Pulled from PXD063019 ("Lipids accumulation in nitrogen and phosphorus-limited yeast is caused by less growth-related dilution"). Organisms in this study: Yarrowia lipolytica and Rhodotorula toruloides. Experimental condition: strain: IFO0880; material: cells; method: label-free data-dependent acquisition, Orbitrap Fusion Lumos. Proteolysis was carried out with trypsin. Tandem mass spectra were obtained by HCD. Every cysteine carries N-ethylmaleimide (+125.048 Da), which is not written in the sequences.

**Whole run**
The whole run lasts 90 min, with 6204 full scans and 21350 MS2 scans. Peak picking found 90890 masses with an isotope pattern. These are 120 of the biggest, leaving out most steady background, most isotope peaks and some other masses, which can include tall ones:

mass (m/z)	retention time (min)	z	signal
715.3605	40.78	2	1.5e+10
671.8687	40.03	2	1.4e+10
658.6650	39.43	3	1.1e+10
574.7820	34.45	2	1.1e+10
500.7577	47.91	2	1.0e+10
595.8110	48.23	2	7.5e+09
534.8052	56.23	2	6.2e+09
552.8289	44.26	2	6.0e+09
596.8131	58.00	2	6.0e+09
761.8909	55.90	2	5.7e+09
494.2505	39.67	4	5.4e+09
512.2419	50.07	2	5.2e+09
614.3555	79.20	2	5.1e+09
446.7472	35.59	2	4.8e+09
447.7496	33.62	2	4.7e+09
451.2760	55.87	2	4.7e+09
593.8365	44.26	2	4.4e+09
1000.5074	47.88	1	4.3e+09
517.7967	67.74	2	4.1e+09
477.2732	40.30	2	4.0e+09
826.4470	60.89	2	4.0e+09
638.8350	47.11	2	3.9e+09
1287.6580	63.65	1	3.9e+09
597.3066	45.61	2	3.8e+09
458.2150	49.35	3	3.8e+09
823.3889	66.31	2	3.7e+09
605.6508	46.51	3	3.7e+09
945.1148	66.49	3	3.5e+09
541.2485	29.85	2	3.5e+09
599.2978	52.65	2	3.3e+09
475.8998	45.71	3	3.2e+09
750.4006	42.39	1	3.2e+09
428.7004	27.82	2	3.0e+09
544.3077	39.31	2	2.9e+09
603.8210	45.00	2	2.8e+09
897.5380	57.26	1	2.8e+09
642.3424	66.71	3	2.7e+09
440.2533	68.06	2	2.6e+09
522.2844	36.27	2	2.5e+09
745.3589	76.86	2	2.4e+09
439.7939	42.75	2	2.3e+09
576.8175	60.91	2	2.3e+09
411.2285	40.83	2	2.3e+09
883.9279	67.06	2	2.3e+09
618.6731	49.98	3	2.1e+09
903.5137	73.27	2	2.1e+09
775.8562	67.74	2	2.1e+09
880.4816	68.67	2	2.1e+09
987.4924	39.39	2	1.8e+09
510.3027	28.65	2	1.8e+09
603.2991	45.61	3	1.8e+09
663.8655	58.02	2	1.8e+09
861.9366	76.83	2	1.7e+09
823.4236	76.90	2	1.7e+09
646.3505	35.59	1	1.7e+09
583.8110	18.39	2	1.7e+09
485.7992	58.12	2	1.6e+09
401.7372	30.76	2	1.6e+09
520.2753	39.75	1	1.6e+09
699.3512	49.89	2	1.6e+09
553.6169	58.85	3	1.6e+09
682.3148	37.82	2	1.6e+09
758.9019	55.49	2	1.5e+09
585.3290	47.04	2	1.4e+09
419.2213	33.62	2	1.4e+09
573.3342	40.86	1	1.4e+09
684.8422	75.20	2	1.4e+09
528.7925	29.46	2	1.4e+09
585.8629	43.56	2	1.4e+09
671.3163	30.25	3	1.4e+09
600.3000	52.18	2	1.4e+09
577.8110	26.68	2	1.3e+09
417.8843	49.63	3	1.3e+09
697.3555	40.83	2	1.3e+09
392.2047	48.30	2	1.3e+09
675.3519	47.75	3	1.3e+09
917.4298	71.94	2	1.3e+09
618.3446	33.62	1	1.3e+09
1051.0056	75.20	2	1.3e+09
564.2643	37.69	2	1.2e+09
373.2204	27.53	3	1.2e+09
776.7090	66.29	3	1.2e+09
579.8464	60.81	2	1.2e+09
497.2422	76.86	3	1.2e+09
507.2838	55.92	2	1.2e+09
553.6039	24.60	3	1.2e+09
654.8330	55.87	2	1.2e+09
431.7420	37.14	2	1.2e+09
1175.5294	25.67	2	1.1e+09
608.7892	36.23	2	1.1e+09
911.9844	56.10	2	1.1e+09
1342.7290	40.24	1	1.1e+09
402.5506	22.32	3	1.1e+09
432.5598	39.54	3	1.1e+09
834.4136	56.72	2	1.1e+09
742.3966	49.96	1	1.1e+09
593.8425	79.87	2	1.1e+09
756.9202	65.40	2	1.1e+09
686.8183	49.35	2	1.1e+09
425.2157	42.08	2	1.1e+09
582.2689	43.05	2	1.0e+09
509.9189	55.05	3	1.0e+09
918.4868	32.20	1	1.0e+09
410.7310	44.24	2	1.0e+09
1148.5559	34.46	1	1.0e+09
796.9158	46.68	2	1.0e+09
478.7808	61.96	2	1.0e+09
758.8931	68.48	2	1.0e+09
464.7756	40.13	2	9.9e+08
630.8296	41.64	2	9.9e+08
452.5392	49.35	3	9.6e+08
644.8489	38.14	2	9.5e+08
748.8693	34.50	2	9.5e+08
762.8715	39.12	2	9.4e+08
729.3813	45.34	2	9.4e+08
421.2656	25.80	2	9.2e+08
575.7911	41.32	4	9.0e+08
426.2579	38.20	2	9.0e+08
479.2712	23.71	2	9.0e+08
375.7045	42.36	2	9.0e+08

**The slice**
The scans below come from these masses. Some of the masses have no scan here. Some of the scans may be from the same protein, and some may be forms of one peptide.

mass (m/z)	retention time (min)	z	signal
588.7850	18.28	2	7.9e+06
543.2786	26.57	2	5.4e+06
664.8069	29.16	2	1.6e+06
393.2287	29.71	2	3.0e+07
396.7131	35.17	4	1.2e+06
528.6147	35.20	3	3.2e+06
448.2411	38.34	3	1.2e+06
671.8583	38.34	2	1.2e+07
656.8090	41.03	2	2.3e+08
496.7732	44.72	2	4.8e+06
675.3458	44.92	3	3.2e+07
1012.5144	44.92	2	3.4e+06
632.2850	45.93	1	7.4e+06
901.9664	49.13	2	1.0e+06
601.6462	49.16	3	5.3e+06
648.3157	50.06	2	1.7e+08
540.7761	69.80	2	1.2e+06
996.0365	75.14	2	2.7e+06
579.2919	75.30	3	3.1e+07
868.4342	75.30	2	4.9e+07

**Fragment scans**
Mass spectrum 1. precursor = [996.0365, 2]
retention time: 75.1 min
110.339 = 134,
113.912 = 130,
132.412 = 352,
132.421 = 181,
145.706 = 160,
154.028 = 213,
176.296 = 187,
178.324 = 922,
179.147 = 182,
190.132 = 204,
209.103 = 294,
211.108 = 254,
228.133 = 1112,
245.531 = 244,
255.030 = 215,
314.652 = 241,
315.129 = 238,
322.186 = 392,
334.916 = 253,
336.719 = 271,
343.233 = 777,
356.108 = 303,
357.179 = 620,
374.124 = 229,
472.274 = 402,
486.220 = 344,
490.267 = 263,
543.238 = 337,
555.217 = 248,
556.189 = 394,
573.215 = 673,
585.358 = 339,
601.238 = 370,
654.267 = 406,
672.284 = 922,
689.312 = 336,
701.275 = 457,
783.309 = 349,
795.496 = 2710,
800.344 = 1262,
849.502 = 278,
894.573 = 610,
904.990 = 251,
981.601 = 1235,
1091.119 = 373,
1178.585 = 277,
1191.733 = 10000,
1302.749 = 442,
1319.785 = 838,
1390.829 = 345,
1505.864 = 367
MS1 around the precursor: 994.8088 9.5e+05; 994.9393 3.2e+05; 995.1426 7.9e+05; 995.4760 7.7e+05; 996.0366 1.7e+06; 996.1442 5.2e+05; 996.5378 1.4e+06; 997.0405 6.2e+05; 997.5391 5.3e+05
What each peak is: y3 (343.233), y4 (472.274), y5 (585.358), y7 (795.496), y8 (894.573), y9 (981.601), y11 (1191.733), y12 (1319.785), y13 (1390.829), y14 (1505.864), b2 (228.133), b3 (357.179), b4 (486.220), b5 (601.238), b6 (672.284), b7 (800.344), y12-NH3 (1302.749), b2-NH3 (211.108), b6-H2O (654.267), b7-NH3 (783.309), b11-H2O (1178.585), internal-DAQ (315.129)
Leading candidate: VQEEDAQPLSVPIIEPVK
Confidence in the match: 99%
Source protein: P-loop containing nucleoside triphosphate hydrolase protein (FGENESH: predicted gene_11.23, A0A0K3CR32)

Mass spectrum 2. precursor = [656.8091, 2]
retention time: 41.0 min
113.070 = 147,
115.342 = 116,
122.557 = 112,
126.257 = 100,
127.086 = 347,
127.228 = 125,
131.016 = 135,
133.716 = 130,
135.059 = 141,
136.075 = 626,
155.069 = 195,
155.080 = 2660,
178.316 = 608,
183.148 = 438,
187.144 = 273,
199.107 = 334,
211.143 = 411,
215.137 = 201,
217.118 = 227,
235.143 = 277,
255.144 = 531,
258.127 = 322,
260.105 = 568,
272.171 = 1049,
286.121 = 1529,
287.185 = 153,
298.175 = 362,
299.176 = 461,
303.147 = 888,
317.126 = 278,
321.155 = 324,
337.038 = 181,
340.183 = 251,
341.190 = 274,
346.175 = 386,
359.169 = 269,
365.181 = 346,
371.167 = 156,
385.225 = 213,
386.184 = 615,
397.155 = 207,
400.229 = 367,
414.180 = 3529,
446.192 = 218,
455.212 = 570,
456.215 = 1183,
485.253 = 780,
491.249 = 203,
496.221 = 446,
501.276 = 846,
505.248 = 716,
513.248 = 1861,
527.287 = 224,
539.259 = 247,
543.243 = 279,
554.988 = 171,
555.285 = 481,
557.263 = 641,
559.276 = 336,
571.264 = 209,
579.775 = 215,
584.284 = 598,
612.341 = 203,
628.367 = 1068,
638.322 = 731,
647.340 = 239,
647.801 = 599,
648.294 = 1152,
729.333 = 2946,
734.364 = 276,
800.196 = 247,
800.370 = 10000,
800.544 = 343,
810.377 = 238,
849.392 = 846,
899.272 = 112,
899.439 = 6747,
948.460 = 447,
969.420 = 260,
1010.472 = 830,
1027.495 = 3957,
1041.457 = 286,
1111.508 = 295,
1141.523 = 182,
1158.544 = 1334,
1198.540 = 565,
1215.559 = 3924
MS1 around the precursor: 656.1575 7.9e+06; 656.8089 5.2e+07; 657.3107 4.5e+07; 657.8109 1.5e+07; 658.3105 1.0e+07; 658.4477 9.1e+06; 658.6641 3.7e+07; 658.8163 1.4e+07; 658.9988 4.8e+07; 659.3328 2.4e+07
What each peak is: y2 (272.171), y3 (400.229), y4 (501.276), y5 (729.333), y6 (800.370), y7 (899.439), y8 (1027.495), y9 (1158.544), y9++ (579.775), y10 (1215.559), b2 (155.080), b3 (286.121), b4 (414.180), b5 (513.248), b6 (584.284), b9 (1041.457), y2-NH3 (255.144), y8-NH3 (1010.472), y8-H2O++ (505.248), y9-NH3 (1141.523), y9-NH3++ (571.264), y10-NH3 (1198.540), b4-NH3 (397.155), b5-NH3 (496.221), a2 (127.086), a3 (258.127), a4 (386.184), a5 (485.253), p-H2O++ (647.801), p-NH3++ (648.294), internal-MQ (260.105), internal-GMQ (317.126)
Leading candidate: PGMQVACTQPR
Confidence in the match: 99%
Source protein: RNA helicase (AAT19DRAFT_12967, A0A2T0AD62)

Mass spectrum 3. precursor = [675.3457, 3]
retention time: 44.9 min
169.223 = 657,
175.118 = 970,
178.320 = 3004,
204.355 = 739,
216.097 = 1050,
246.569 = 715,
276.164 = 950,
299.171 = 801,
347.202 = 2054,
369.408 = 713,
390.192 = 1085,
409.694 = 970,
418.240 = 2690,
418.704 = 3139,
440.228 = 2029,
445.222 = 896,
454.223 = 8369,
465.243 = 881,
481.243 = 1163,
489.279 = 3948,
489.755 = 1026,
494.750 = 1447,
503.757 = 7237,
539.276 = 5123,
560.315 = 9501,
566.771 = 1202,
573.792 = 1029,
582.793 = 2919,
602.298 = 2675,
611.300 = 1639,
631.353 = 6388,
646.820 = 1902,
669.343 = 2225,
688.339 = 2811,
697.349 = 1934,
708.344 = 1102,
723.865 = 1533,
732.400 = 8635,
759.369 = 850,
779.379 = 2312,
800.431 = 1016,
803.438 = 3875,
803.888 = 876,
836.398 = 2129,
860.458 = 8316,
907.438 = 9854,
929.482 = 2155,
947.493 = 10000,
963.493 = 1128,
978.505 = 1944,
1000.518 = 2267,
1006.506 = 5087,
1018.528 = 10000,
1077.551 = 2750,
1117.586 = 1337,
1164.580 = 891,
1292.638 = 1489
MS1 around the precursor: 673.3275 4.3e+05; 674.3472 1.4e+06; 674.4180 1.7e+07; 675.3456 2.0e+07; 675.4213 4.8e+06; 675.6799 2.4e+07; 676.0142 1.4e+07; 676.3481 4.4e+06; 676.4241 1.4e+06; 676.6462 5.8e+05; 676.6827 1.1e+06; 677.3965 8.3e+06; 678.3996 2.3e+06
What each peak is: y1 (175.118), y2 (276.164), y3 (347.202), y4 (418.240), y5 (489.279), y6 (560.315), y7 (631.353), y8 (732.400), y9 (803.438), y10 (860.458), y11 (947.493), y12 (1018.528), y13 (1117.586), b8 (708.344), b9 (779.379), b9++ (390.192), b10 (836.398), b10++ (418.704), b11 (907.438), b11++ (454.223), b12 (1006.506), b12++ (503.757), b13 (1077.551), b13++ (539.276), b14 (1164.580), b14++ (582.793), b15++ (611.300), b16 (1292.638), b16++ (646.820), b17++ (697.349), b20++ (803.888), y11-H2O (929.482), y11-H2O++ (465.243), y12-H2O (1000.518), b10-H2O++ (409.694), b11-H2O++ (445.222), b12-H2O++ (494.750), b14-H2O++ (573.792), b15-H2O++ (602.298), b17-H2O++ (688.339), b18-H2O++ (723.865), b19-H2O++ (759.369), a12 (978.505), p-H2O+++ (669.343), internal-ASG (216.097), internal-AGAV (299.171)
Leading candidate: DRGPGPGAAGAVASGATAAAAATR
Confidence in the match: 99%
Source protein: glycogenin glucosyltransferase (FGENESH: predicted gene_5.218, A0A0K3CE13)

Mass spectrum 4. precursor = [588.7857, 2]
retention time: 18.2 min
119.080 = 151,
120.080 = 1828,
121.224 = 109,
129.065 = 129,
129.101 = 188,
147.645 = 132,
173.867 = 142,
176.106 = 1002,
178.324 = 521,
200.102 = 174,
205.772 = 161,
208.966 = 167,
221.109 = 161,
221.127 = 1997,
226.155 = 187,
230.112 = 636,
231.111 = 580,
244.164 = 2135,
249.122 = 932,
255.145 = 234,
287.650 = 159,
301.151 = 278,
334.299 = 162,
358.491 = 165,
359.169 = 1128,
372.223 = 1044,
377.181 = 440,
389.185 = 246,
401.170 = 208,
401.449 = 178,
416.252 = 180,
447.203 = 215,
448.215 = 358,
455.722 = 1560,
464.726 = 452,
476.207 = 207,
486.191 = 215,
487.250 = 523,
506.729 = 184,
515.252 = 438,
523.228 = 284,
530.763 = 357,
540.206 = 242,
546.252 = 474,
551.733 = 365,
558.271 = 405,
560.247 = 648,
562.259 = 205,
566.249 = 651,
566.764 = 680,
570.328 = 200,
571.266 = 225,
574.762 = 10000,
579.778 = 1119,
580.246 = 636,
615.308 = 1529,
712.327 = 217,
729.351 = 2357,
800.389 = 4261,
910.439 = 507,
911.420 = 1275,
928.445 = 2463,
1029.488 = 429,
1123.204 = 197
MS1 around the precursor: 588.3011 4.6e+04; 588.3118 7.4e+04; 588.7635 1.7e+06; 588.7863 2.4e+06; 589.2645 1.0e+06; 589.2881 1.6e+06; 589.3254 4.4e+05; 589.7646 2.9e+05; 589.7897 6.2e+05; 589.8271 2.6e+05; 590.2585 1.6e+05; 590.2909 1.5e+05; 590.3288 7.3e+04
What each peak is: y2 (244.164), y4 (372.223), y5 (487.250), y7 (615.308), y8 (729.351), y9 (800.389), y10 (928.445), y10++ (464.726), y11 (1029.488), y11++ (515.252), b2 (249.122), b3 (377.181), b4 (448.215), b5 (562.259), y1-H2O (129.101), y2-H2O (226.155), y8-NH3 (712.327), y10-NH3 (911.420), b2-H2O (231.111), b3-H2O (359.169), a2 (221.127), p-H2O++ (579.778), internal-GA (129.065), internal-QA (200.102), internal-TQ (230.112), internal-TQA (301.151), imm. F (120.080)
Leading candidate: FTQANGAN[Deamidated]GAPK
Confidence in the match: 99%
Source protein: ubiquitinyl hydrolase 1 (AAT19DRAFT_15125, A0A2T0A6B4)

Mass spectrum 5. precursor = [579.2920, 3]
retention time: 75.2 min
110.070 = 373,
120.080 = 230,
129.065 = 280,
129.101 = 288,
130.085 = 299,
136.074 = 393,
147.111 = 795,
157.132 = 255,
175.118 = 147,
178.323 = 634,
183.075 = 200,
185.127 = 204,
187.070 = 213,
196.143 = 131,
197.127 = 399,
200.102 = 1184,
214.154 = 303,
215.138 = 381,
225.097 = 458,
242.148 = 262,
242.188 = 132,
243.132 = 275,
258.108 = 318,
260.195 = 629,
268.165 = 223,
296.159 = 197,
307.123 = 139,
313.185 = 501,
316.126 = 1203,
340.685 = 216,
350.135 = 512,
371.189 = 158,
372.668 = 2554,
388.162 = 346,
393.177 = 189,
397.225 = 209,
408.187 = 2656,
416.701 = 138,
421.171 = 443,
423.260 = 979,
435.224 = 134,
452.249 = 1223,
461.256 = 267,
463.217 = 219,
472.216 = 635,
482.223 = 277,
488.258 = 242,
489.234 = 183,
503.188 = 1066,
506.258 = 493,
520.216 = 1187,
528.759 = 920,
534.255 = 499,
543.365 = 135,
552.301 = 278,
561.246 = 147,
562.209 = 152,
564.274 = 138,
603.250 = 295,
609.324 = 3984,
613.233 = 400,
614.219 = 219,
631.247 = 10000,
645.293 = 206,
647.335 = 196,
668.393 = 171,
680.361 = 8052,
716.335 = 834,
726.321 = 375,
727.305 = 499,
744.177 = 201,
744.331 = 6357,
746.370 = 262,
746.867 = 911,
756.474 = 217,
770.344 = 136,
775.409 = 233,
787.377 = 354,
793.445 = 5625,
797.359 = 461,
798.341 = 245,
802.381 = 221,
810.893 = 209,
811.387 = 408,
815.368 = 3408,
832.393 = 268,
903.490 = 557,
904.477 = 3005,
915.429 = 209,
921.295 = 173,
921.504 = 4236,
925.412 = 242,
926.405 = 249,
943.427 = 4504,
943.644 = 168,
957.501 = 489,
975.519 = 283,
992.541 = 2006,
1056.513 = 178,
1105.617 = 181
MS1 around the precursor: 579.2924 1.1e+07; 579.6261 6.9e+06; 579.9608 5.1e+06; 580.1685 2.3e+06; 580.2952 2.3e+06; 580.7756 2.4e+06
What each peak is: y1 (147.111), y2 (260.195), y3 (423.260), y4 (552.301), y5 (609.324), y6 (680.361), y6++ (340.685), y7 (793.445), y7++ (397.225), y8 (921.504), y8++ (461.256), y9 (992.541), y10 (1105.617), b2 (225.097), b3 (388.162), b4 (503.188), b5 (631.247), b5++ (316.126), b6 (744.331), b6++ (372.668), b7 (815.368), b7++ (408.187), b8 (943.427), b8++ (472.216), b9 (1056.513), b9++ (528.759), b10++ (564.274), y1-H2O (129.101), y1-NH3 (130.085), y2-H2O (242.188), y5-H2O++ (296.159), y8-H2O (903.490), y8-NH3 (904.477), y8-H2O++ (452.249), y9-NH3 (975.519), y9-NH3++ (488.258), b5-H2O (613.233), b5-NH3 (614.219), b5-H2O++ (307.123), b6-H2O (726.321), b6-NH3 (727.305), b7-H2O (797.359), b7-NH3 (798.341), b8-H2O (925.412), b8-NH3 (926.405), a5 (603.250), a6 (716.335), a7 (787.377), a8 (915.429), internal-AG (129.065), internal-LA-CO (157.132), internal-LA (185.127), internal-GE (187.070), internal-AQ (200.102), internal-QL-CO (214.154), internal-QL (242.148), internal-AGE (258.108), internal-QLA (313.185), internal-GEY (350.135), internal-LAGE (371.189), internal-AGEY (421.171), internal-GEYL (463.217), imm. H (110.070), imm. Y (136.074)
Leading candidate: HSYDQLAQLAGEYLK
Confidence in the match: 99%
Source protein: ubiquitinyl hydrolase 1 (AAT19DRAFT_15125, A0A2T0A6B4)

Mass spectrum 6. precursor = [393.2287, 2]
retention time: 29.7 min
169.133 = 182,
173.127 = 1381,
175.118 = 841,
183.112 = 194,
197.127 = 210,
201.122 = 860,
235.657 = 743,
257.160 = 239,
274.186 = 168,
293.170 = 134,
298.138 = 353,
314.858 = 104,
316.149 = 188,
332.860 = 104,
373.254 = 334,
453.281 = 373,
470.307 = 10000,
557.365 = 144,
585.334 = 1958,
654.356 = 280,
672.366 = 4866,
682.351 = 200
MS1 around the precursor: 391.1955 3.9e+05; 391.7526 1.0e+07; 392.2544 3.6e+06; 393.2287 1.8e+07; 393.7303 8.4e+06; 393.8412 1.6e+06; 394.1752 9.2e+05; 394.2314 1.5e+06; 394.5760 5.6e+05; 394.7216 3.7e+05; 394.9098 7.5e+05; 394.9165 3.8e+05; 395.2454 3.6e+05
What each peak is: y1 (175.118), y2 (274.186), y3 (373.254), y4 (470.307), y4++ (235.657), y5 (585.334), y5++ (293.170), y6 (672.366), b2 (201.122), b3 (316.149), y2-NH3 (257.160), y4-NH3 (453.281), y6-H2O (654.356), b2-H2O (183.112), b3-H2O (298.138), a2 (173.127), internal-PV-CO (169.133), internal-PV (197.127)
Leading candidate: ISDPVVR
Confidence in the match: 95%
Source protein: P-loop containing nucleoside triphosphate hydrolase protein (FGENESH: predicted gene_11.23, A0A0K3CR32)

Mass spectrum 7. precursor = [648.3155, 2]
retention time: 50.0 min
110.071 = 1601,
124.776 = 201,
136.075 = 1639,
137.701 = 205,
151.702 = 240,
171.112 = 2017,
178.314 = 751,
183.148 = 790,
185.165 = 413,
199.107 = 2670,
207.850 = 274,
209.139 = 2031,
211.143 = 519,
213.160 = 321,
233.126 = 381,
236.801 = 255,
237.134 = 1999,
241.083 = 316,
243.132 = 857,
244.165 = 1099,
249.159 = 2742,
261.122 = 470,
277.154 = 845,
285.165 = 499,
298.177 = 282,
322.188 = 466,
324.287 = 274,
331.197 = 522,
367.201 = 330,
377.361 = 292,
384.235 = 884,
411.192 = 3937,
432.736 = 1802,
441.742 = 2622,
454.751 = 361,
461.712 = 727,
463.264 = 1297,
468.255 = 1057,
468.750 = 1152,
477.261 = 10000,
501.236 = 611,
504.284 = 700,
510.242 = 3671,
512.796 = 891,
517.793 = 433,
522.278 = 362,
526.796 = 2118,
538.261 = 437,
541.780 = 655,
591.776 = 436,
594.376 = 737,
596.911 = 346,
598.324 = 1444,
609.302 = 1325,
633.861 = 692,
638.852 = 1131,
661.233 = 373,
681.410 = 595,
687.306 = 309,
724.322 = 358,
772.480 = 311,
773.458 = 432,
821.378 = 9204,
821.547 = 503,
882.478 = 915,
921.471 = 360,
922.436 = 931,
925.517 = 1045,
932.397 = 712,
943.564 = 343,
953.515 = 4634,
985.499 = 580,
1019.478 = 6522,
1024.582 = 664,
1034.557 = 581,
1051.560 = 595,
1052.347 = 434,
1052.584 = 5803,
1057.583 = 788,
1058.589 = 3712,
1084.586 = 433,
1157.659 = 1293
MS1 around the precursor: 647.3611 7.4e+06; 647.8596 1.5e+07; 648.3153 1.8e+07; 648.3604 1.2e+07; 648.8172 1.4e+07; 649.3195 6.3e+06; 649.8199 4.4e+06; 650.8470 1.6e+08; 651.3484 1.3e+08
What each peak is: y2 (322.188), y4 (538.261), y5 (609.302), y6 (724.322), y7 (821.378), y7++ (411.192), y8 (922.436), y8++ (461.712), y9 (1019.478), y9++ (510.242), y10++ (591.776), b2 (277.154), y9-H2O++ (501.236), a2 (249.159), imm. Y (136.075)
Leading candidate: LYPTPDASEFR
Confidence in the match: 99%
Source protein: P-loop containing nucleoside triphosphate hydrolase protein (FGENESH: predicted gene_11.23, A0A0K3CR32)

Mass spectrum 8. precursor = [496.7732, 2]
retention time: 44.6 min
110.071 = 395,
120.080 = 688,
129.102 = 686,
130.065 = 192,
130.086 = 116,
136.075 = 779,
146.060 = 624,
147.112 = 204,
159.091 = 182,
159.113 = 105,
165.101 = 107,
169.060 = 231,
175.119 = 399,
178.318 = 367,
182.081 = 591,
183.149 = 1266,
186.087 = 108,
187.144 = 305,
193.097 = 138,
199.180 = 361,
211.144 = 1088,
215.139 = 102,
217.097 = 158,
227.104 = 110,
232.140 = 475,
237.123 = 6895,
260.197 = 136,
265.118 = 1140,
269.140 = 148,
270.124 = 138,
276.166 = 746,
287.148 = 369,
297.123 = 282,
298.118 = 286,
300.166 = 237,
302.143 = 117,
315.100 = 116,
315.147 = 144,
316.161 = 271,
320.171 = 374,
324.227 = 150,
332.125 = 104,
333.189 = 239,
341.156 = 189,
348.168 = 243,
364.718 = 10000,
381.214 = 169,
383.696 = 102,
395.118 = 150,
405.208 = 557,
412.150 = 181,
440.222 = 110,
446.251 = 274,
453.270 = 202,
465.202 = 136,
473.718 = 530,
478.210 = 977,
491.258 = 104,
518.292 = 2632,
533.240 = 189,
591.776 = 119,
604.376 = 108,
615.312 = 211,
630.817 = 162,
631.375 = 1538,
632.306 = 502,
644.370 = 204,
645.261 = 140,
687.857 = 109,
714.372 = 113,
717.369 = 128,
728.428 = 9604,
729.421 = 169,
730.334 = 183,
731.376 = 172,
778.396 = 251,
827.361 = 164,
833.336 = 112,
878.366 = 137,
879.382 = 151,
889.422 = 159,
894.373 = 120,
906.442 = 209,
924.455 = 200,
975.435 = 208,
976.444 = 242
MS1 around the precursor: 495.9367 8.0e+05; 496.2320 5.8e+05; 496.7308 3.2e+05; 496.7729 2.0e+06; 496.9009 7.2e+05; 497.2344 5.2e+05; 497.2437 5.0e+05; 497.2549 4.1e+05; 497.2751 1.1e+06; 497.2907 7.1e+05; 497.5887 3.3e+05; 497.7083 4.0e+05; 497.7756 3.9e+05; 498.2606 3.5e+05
What each peak is: y1 (175.119), y2 (276.166), y3 (405.208), y4 (518.292), y5 (631.375), y6 (728.428), y6++ (364.718), y7++ (446.251), b2 (265.118), a2 (237.123), internal-PL-CO (183.149), internal-PL (211.144), internal-PLI (324.227), internal-PLIE (453.270), imm. Y (136.075)
Leading candidate: TYPLIETR
Confidence in the match: 99%
Source protein: P-loop containing nucleoside triphosphate hydrolase protein (FGENESH: predicted gene_11.23, A0A0K3CR32)

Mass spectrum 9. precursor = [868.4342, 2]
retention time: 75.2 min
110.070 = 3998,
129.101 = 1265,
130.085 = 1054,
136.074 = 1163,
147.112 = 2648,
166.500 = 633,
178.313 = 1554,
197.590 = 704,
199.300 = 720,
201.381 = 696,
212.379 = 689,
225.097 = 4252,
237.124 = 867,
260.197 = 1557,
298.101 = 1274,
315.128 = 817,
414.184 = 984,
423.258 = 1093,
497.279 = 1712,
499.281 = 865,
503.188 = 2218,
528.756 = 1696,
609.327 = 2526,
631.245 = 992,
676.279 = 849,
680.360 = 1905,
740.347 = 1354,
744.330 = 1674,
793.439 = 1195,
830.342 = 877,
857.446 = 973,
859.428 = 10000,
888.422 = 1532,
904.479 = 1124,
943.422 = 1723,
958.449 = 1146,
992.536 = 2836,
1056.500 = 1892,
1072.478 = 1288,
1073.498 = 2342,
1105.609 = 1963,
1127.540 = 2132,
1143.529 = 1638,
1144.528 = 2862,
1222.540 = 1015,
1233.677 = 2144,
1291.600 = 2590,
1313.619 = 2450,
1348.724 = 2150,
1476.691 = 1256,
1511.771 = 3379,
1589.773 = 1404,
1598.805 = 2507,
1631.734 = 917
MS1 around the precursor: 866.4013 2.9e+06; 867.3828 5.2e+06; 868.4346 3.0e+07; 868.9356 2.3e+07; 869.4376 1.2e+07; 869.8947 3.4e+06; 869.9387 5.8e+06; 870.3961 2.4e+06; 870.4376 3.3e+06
Same neutral mass as scan 5, in a different charge state and at about the same time. The peaks in common include scan 5's y1, y2, y3, y5, y6, y7, y9 and y10.
What each peak is: y1 (147.112), y2 (260.197), y3 (423.258), y5 (609.327), y6 (680.360), y7 (793.439), y9 (992.536), y10 (1105.609), y11 (1233.677), y12 (1348.724), y13 (1511.771), y14 (1598.805), b2 (225.097), b4 (503.188), b5 (631.245), b6 (744.330), b8 (943.422), b9 (1056.500), b9++ (528.756), b10 (1127.540), b12 (1313.619), b13 (1476.691), b14 (1589.773), y1-H2O (129.101), y1-NH3 (130.085), y8-NH3 (904.479), p-H2O++ (859.428), imm. H (110.070), imm. Y (136.074)
Leading candidate: HSYDQLAQLAGEYLK
Confidence in the match: 99%
Source protein: ubiquitinyl hydrolase 1 (AAT19DRAFT_15125, A0A2T0A6B4)

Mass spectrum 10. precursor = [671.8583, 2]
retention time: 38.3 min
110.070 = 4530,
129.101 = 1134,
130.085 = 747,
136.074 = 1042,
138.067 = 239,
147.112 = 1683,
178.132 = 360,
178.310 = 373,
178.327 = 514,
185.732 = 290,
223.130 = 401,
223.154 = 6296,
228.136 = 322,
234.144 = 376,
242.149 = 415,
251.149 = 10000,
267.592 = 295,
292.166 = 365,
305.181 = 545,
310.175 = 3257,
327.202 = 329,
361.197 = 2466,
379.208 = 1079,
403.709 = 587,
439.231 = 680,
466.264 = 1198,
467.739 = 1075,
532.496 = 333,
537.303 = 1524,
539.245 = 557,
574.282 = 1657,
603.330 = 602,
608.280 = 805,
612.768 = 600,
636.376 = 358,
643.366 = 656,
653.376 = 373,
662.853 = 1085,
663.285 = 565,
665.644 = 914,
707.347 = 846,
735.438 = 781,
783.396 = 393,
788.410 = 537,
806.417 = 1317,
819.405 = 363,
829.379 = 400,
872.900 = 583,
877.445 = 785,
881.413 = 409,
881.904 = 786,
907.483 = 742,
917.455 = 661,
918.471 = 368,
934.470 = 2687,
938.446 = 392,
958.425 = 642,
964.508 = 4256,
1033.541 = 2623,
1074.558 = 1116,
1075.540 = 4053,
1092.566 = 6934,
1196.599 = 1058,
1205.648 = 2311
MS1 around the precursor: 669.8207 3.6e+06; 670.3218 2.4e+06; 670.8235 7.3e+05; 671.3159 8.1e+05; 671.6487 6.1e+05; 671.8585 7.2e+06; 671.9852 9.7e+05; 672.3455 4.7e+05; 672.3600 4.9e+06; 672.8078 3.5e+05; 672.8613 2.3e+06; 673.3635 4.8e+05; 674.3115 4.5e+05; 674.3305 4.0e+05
What each peak is: y1 (147.112), y2 (310.175), y4 (466.264), y5 (537.303), y6 (636.376), y7 (735.438), y9 (907.483), y10 (964.508), y11 (1092.566), y12 (1205.648), y12++ (603.330), b2 (251.149), b3 (379.208), b6 (608.280), b7 (707.347), b8 (806.417), b8++ (403.709), b9 (877.445), b9++ (439.231), b10 (934.470), b10++ (467.739), b11 (1033.541), b12 (1196.599), y1-H2O (129.101), y1-NH3 (130.085), y2-H2O (292.166), y11-H2O (1074.558), y11-NH3 (1075.540), b3-H2O (361.197), b8-H2O (788.410), b10-NH3 (917.455), a2 (223.154), p-H2O++ (662.853), internal-LQ (242.149), internal-VVAG (327.202), imm. H (110.070), imm. Y (136.074)
Leading candidate: HLQGGDVVAGVYK
Confidence in the match: 99%
Source protein: BY PROTMAP: gi|472582287|gb|EMS19979.1| vacuolar amino acid transporter 4 [Rhodosporidium toruloides NP11] gi|647400192|emb|CDR45461.1| RHTO0S11e00452g1_1 [Rhodosporidium toruloides] (FGENESH: predicted gene_3.14, A0A0K3CAM6)

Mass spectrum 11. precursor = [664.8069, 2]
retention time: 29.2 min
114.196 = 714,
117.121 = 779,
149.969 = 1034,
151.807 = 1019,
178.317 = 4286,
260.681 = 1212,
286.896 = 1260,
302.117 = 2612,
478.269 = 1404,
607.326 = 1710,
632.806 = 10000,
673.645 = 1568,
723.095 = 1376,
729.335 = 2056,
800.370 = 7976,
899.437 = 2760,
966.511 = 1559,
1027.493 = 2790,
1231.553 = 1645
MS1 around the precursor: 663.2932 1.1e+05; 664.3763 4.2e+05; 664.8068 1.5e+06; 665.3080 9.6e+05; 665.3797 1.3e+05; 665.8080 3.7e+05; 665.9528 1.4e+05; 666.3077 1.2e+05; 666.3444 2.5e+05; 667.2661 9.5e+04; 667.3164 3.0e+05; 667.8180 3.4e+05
Compared with scan 2, this peptide measures about 16.00 Da heavier. Shared peaks include that scan's y5, y6, y7 and y8. Shifted by that mass: scan 2's b3 to 302.117, y10 to 1231.553.
What each peak is: y5 (729.335), y6 (800.370), y7 (899.437), y8 (1027.493), y10 (1231.553), b3 (302.117), p-CH4SO++ (632.806)
Leading candidate: PGM[Oxidation]QVACTQPR
Confidence in the match: 95%
Source protein: RNA helicase (AAT19DRAFT_12967, A0A2T0AD62)

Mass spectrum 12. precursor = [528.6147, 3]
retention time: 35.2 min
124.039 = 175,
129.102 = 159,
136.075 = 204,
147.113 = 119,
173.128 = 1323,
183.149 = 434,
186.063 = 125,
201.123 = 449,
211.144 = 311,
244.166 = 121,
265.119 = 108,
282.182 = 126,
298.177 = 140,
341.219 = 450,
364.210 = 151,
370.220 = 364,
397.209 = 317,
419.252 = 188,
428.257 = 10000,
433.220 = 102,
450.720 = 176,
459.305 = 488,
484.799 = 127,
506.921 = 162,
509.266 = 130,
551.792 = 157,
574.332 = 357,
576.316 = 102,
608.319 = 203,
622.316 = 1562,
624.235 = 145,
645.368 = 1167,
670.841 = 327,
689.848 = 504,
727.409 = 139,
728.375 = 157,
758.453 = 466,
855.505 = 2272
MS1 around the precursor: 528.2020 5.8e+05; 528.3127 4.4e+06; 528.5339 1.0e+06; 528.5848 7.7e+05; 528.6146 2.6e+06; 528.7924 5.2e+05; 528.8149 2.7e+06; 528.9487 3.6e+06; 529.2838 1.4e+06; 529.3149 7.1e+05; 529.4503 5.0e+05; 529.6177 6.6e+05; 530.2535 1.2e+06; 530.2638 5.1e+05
What each peak is: y1 (147.113), y2 (244.166), y3 (341.219), y10++ (576.316), b3 (433.220), b8++ (509.266), b10++ (622.316), b11++ (670.841), y1-H2O (129.102), imm. Y (136.075)
Leading candidate: RFEPPARYPEPPK
Confidence in the match: 90%
Source protein: glycogenin glucosyltransferase (FGENESH: predicted gene_5.218, A0A0K3CE13)

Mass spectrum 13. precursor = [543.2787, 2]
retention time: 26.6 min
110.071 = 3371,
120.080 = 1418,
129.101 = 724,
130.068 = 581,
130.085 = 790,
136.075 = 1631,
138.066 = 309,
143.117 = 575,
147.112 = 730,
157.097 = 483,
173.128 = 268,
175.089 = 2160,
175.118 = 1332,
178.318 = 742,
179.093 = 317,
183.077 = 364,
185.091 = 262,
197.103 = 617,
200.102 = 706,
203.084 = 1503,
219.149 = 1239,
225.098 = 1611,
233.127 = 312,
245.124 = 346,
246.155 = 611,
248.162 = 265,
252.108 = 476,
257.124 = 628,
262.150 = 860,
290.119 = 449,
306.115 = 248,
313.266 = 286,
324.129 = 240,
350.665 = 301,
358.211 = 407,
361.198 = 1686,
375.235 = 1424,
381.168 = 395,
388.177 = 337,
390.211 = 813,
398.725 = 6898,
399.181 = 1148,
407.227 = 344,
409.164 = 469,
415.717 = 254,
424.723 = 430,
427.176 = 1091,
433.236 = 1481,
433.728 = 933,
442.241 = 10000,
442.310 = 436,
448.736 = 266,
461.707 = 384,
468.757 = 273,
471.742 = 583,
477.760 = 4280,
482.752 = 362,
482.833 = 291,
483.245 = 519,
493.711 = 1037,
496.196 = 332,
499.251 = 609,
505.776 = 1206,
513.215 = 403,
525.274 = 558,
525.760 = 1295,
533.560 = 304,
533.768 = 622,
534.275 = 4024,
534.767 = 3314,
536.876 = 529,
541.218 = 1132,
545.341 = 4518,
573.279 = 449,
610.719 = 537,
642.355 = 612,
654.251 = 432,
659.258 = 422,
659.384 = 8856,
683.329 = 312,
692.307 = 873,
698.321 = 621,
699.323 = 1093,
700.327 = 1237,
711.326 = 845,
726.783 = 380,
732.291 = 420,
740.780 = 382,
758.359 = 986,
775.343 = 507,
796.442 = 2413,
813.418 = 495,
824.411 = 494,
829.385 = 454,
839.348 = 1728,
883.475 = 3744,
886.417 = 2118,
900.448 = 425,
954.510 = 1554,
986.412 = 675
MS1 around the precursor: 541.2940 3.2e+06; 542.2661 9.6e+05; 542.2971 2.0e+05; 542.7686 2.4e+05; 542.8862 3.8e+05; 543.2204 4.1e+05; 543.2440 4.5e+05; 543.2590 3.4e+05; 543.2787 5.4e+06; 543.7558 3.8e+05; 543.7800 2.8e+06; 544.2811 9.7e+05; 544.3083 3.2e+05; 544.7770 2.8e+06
What each peak is: -
Leading candidate: unidentified

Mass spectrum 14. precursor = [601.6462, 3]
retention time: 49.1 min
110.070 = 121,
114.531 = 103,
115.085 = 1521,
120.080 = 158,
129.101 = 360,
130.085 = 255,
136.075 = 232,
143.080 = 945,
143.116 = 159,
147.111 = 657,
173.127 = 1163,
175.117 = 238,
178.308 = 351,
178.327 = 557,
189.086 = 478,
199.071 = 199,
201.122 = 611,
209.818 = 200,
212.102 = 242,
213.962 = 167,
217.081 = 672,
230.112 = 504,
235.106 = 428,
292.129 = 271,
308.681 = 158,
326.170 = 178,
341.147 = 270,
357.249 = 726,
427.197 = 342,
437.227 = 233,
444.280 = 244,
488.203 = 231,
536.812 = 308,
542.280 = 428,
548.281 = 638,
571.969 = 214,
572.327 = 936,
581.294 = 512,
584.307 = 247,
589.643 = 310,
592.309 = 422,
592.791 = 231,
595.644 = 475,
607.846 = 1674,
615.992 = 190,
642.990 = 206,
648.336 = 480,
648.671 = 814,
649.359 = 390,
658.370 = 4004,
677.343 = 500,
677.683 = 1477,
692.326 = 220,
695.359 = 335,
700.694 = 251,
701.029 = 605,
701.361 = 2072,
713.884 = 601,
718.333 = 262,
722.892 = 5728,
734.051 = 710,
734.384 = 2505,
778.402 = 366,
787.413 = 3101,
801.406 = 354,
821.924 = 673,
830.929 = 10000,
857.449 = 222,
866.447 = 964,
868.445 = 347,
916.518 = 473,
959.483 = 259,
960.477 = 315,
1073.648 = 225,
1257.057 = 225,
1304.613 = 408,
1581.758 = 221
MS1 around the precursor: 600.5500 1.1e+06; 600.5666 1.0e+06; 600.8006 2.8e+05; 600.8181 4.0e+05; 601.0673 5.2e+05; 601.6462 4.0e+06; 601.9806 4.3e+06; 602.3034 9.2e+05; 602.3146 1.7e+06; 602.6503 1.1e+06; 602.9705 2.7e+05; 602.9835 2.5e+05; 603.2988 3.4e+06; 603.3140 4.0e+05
What each peak is: y1 (147.111), y3 (357.249), y4 (444.280), y8 (916.518), y9++ (536.812), y10++ (572.327), y11++ (607.846), y12++ (658.370), y13++ (722.892), y14++ (787.413), y15++ (830.929), y16++ (866.447), b2 (143.080), b3 (230.112), y1-H2O (129.101), y1-NH3 (130.085), y12-H2O++ (649.359), y13-H2O++ (713.884), y14-H2O++ (778.402), y15-H2O++ (821.924), y16-H2O++ (857.449), b3-H2O (212.102), b4-H2O (341.147), a2 (115.085), p-H2O+++ (595.644), internal-SE-CO (189.086), internal-SE-H2O (199.071), internal-SE (217.081), internal-FS (235.106), internal-PEV (326.170), imm. F (120.080)
Leading candidate: AASEETAARPEVFSPLK
Confidence in the match: 99%
Source protein: Dipeptidyl-peptidase V (AAT19DRAFT_8736, A0A2T0AI30)

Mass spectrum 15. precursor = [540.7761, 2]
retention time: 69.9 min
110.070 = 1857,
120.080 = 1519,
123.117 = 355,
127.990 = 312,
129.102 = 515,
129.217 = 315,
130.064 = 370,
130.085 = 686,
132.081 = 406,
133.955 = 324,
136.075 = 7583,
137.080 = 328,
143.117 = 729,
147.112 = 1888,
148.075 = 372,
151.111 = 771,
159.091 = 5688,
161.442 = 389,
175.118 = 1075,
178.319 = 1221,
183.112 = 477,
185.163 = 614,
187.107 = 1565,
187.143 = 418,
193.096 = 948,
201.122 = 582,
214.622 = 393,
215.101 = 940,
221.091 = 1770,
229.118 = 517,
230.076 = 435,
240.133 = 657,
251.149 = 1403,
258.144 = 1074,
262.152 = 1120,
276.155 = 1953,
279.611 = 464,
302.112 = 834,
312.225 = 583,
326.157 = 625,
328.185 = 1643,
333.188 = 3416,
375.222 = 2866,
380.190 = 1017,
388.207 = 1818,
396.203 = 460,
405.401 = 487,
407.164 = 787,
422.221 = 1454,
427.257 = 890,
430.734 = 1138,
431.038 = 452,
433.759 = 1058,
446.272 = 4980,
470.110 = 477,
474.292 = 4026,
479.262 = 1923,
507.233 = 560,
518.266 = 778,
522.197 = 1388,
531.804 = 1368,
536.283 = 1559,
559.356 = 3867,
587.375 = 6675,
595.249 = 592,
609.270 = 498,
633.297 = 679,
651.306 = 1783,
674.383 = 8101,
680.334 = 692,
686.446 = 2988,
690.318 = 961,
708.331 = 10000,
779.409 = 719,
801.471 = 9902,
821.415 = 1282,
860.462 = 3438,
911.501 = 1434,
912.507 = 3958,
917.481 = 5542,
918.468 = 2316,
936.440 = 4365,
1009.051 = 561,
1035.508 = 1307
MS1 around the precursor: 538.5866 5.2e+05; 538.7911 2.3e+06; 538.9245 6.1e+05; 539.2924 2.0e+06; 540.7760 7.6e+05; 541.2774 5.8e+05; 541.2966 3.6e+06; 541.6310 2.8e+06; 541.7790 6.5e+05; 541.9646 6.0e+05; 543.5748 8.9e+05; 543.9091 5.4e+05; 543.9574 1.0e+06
What each peak is: y1 (175.118), y2 (262.152), y3 (333.188), y4 (446.272), y5 (559.356), y6 (674.383), y7 (860.462), y7++ (430.734), y8 (917.481), b2 (221.091), b4 (522.197), y7-NH3++ (422.221), a2 (193.096), imm. Y (136.075), imm. W (159.091), imm. Y M+1 (137.080)
Leading candidate: YGWDLLASR
Confidence in the match: 99%
Source protein: P-loop containing nucleoside triphosphate hydrolase protein (FGENESH: predicted gene_11.23, A0A0K3CR32)
Likely co-fragmented peptide: HIEVGDGLDVLVVEK (3+), giving y1 (147.112), b2 (251.149), y2 (276.155), y3 (375.222), b3 (380.190), y4 (474.292), b4 (479.262), b5 (536.283), y5 (587.375), b6 (651.306), y6 (686.446), b7 (708.331), y7 (801.471), b8 (821.415), b9 (936.440), b10 (1035.508)

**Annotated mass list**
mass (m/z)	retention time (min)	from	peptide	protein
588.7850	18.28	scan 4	FTQANGAN[Deamidated]GAPK	ubiquitinyl hydrolase 1 (A0A2T0A6B4)
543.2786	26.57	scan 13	no label	-
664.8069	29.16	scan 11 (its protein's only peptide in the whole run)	PGM[Oxidation]QVACTQPR	RNA helicase (A0A2T0AD62) (rests on one peptide)
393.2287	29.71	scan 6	ISDPVVR	P-loop containing nucleoside triphosphate hydrolase protein (A0A0K3CR32)
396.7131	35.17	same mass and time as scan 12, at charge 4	RFEPPARYPEPPK	glycogenin glucosyltransferase (A0A0K3CE13)
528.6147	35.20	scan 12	RFEPPARYPEPPK	glycogenin glucosyltransferase (A0A0K3CE13)
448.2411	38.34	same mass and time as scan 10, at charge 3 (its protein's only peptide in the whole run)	HLQGGDVVAGVYK	BY PROTMAP: gi|472582287|gb|EMS19979.1| vacuolar amino acid transporter 4 [Rhodosporidium toruloides NP11] gi|647400192|emb|CDR45461.1| RHTO0S11e00452g1_1 [Rhodosporidium toruloides] (A0A0K3CAM6) (rests on one peptide)
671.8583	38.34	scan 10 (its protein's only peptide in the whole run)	HLQGGDVVAGVYK	BY PROTMAP: gi|472582287|gb|EMS19979.1| vacuolar amino acid transporter 4 [Rhodosporidium toruloides NP11] gi|647400192|emb|CDR45461.1| RHTO0S11e00452g1_1 [Rhodosporidium toruloides] (A0A0K3CAM6) (rests on one peptide)
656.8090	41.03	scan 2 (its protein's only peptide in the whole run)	PGMQVACTQPR	RNA helicase (A0A2T0AD62) (rests on one peptide)
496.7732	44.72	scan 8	TYPLIETR	P-loop containing nucleoside triphosphate hydrolase protein (A0A0K3CR32)
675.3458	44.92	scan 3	DRGPGPGAAGAVASGATAAAAATR	glycogenin glucosyltransferase (A0A0K3CE13)
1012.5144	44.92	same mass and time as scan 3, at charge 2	DRGPGPGAAGAVASGATAAAAATR	glycogenin glucosyltransferase (A0A0K3CE13)
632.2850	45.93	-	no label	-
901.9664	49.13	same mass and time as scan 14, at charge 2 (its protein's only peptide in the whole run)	AASEETAARPEVFSPLK	Dipeptidyl-peptidase V (A0A2T0AI30) (rests on one peptide)
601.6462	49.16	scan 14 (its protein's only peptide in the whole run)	AASEETAARPEVFSPLK	Dipeptidyl-peptidase V (A0A2T0AI30) (rests on one peptide)
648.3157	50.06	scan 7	LYPTPDASEFR	P-loop containing nucleoside triphosphate hydrolase protein (A0A0K3CR32)
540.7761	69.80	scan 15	YGWDLLASR	P-loop containing nucleoside triphosphate hydrolase protein (A0A0K3CR32)
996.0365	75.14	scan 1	VQEEDAQPLSVPIIEPVK	P-loop containing nucleoside triphosphate hydrolase protein (A0A0K3CR32)
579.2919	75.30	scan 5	HSYDQLAQLAGEYLK	ubiquitinyl hydrolase 1 (A0A2T0A6B4)
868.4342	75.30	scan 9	HSYDQLAQLAGEYLK	ubiquitinyl hydrolase 1 (A0A2T0A6B4)

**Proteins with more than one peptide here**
- Scans 1, 6, 7, 8 and 15: 5 peptides of P-loop containing nucleoside triphosphate hydrolase protein (FGENESH: predicted gene_11.23, A0A0K3CR32). These scans cover residues 92-109, 490-500, 623-630, 665-671 and 732-740 of its 980 residues.
- Scans 3 and 12: 2 peptides of glycogenin glucosyltransferase (FGENESH: predicted gene_5.218, A0A0K3CE13). These scans cover residues 392-404 and 566-589 of its 859 residues.
- Scans 4, 5 and 9: 2 peptides of ubiquitinyl hydrolase 1 (AAT19DRAFT_15125, A0A2T0A6B4). These scans cover residues 888-902 and 910-921 of its 1166 residues.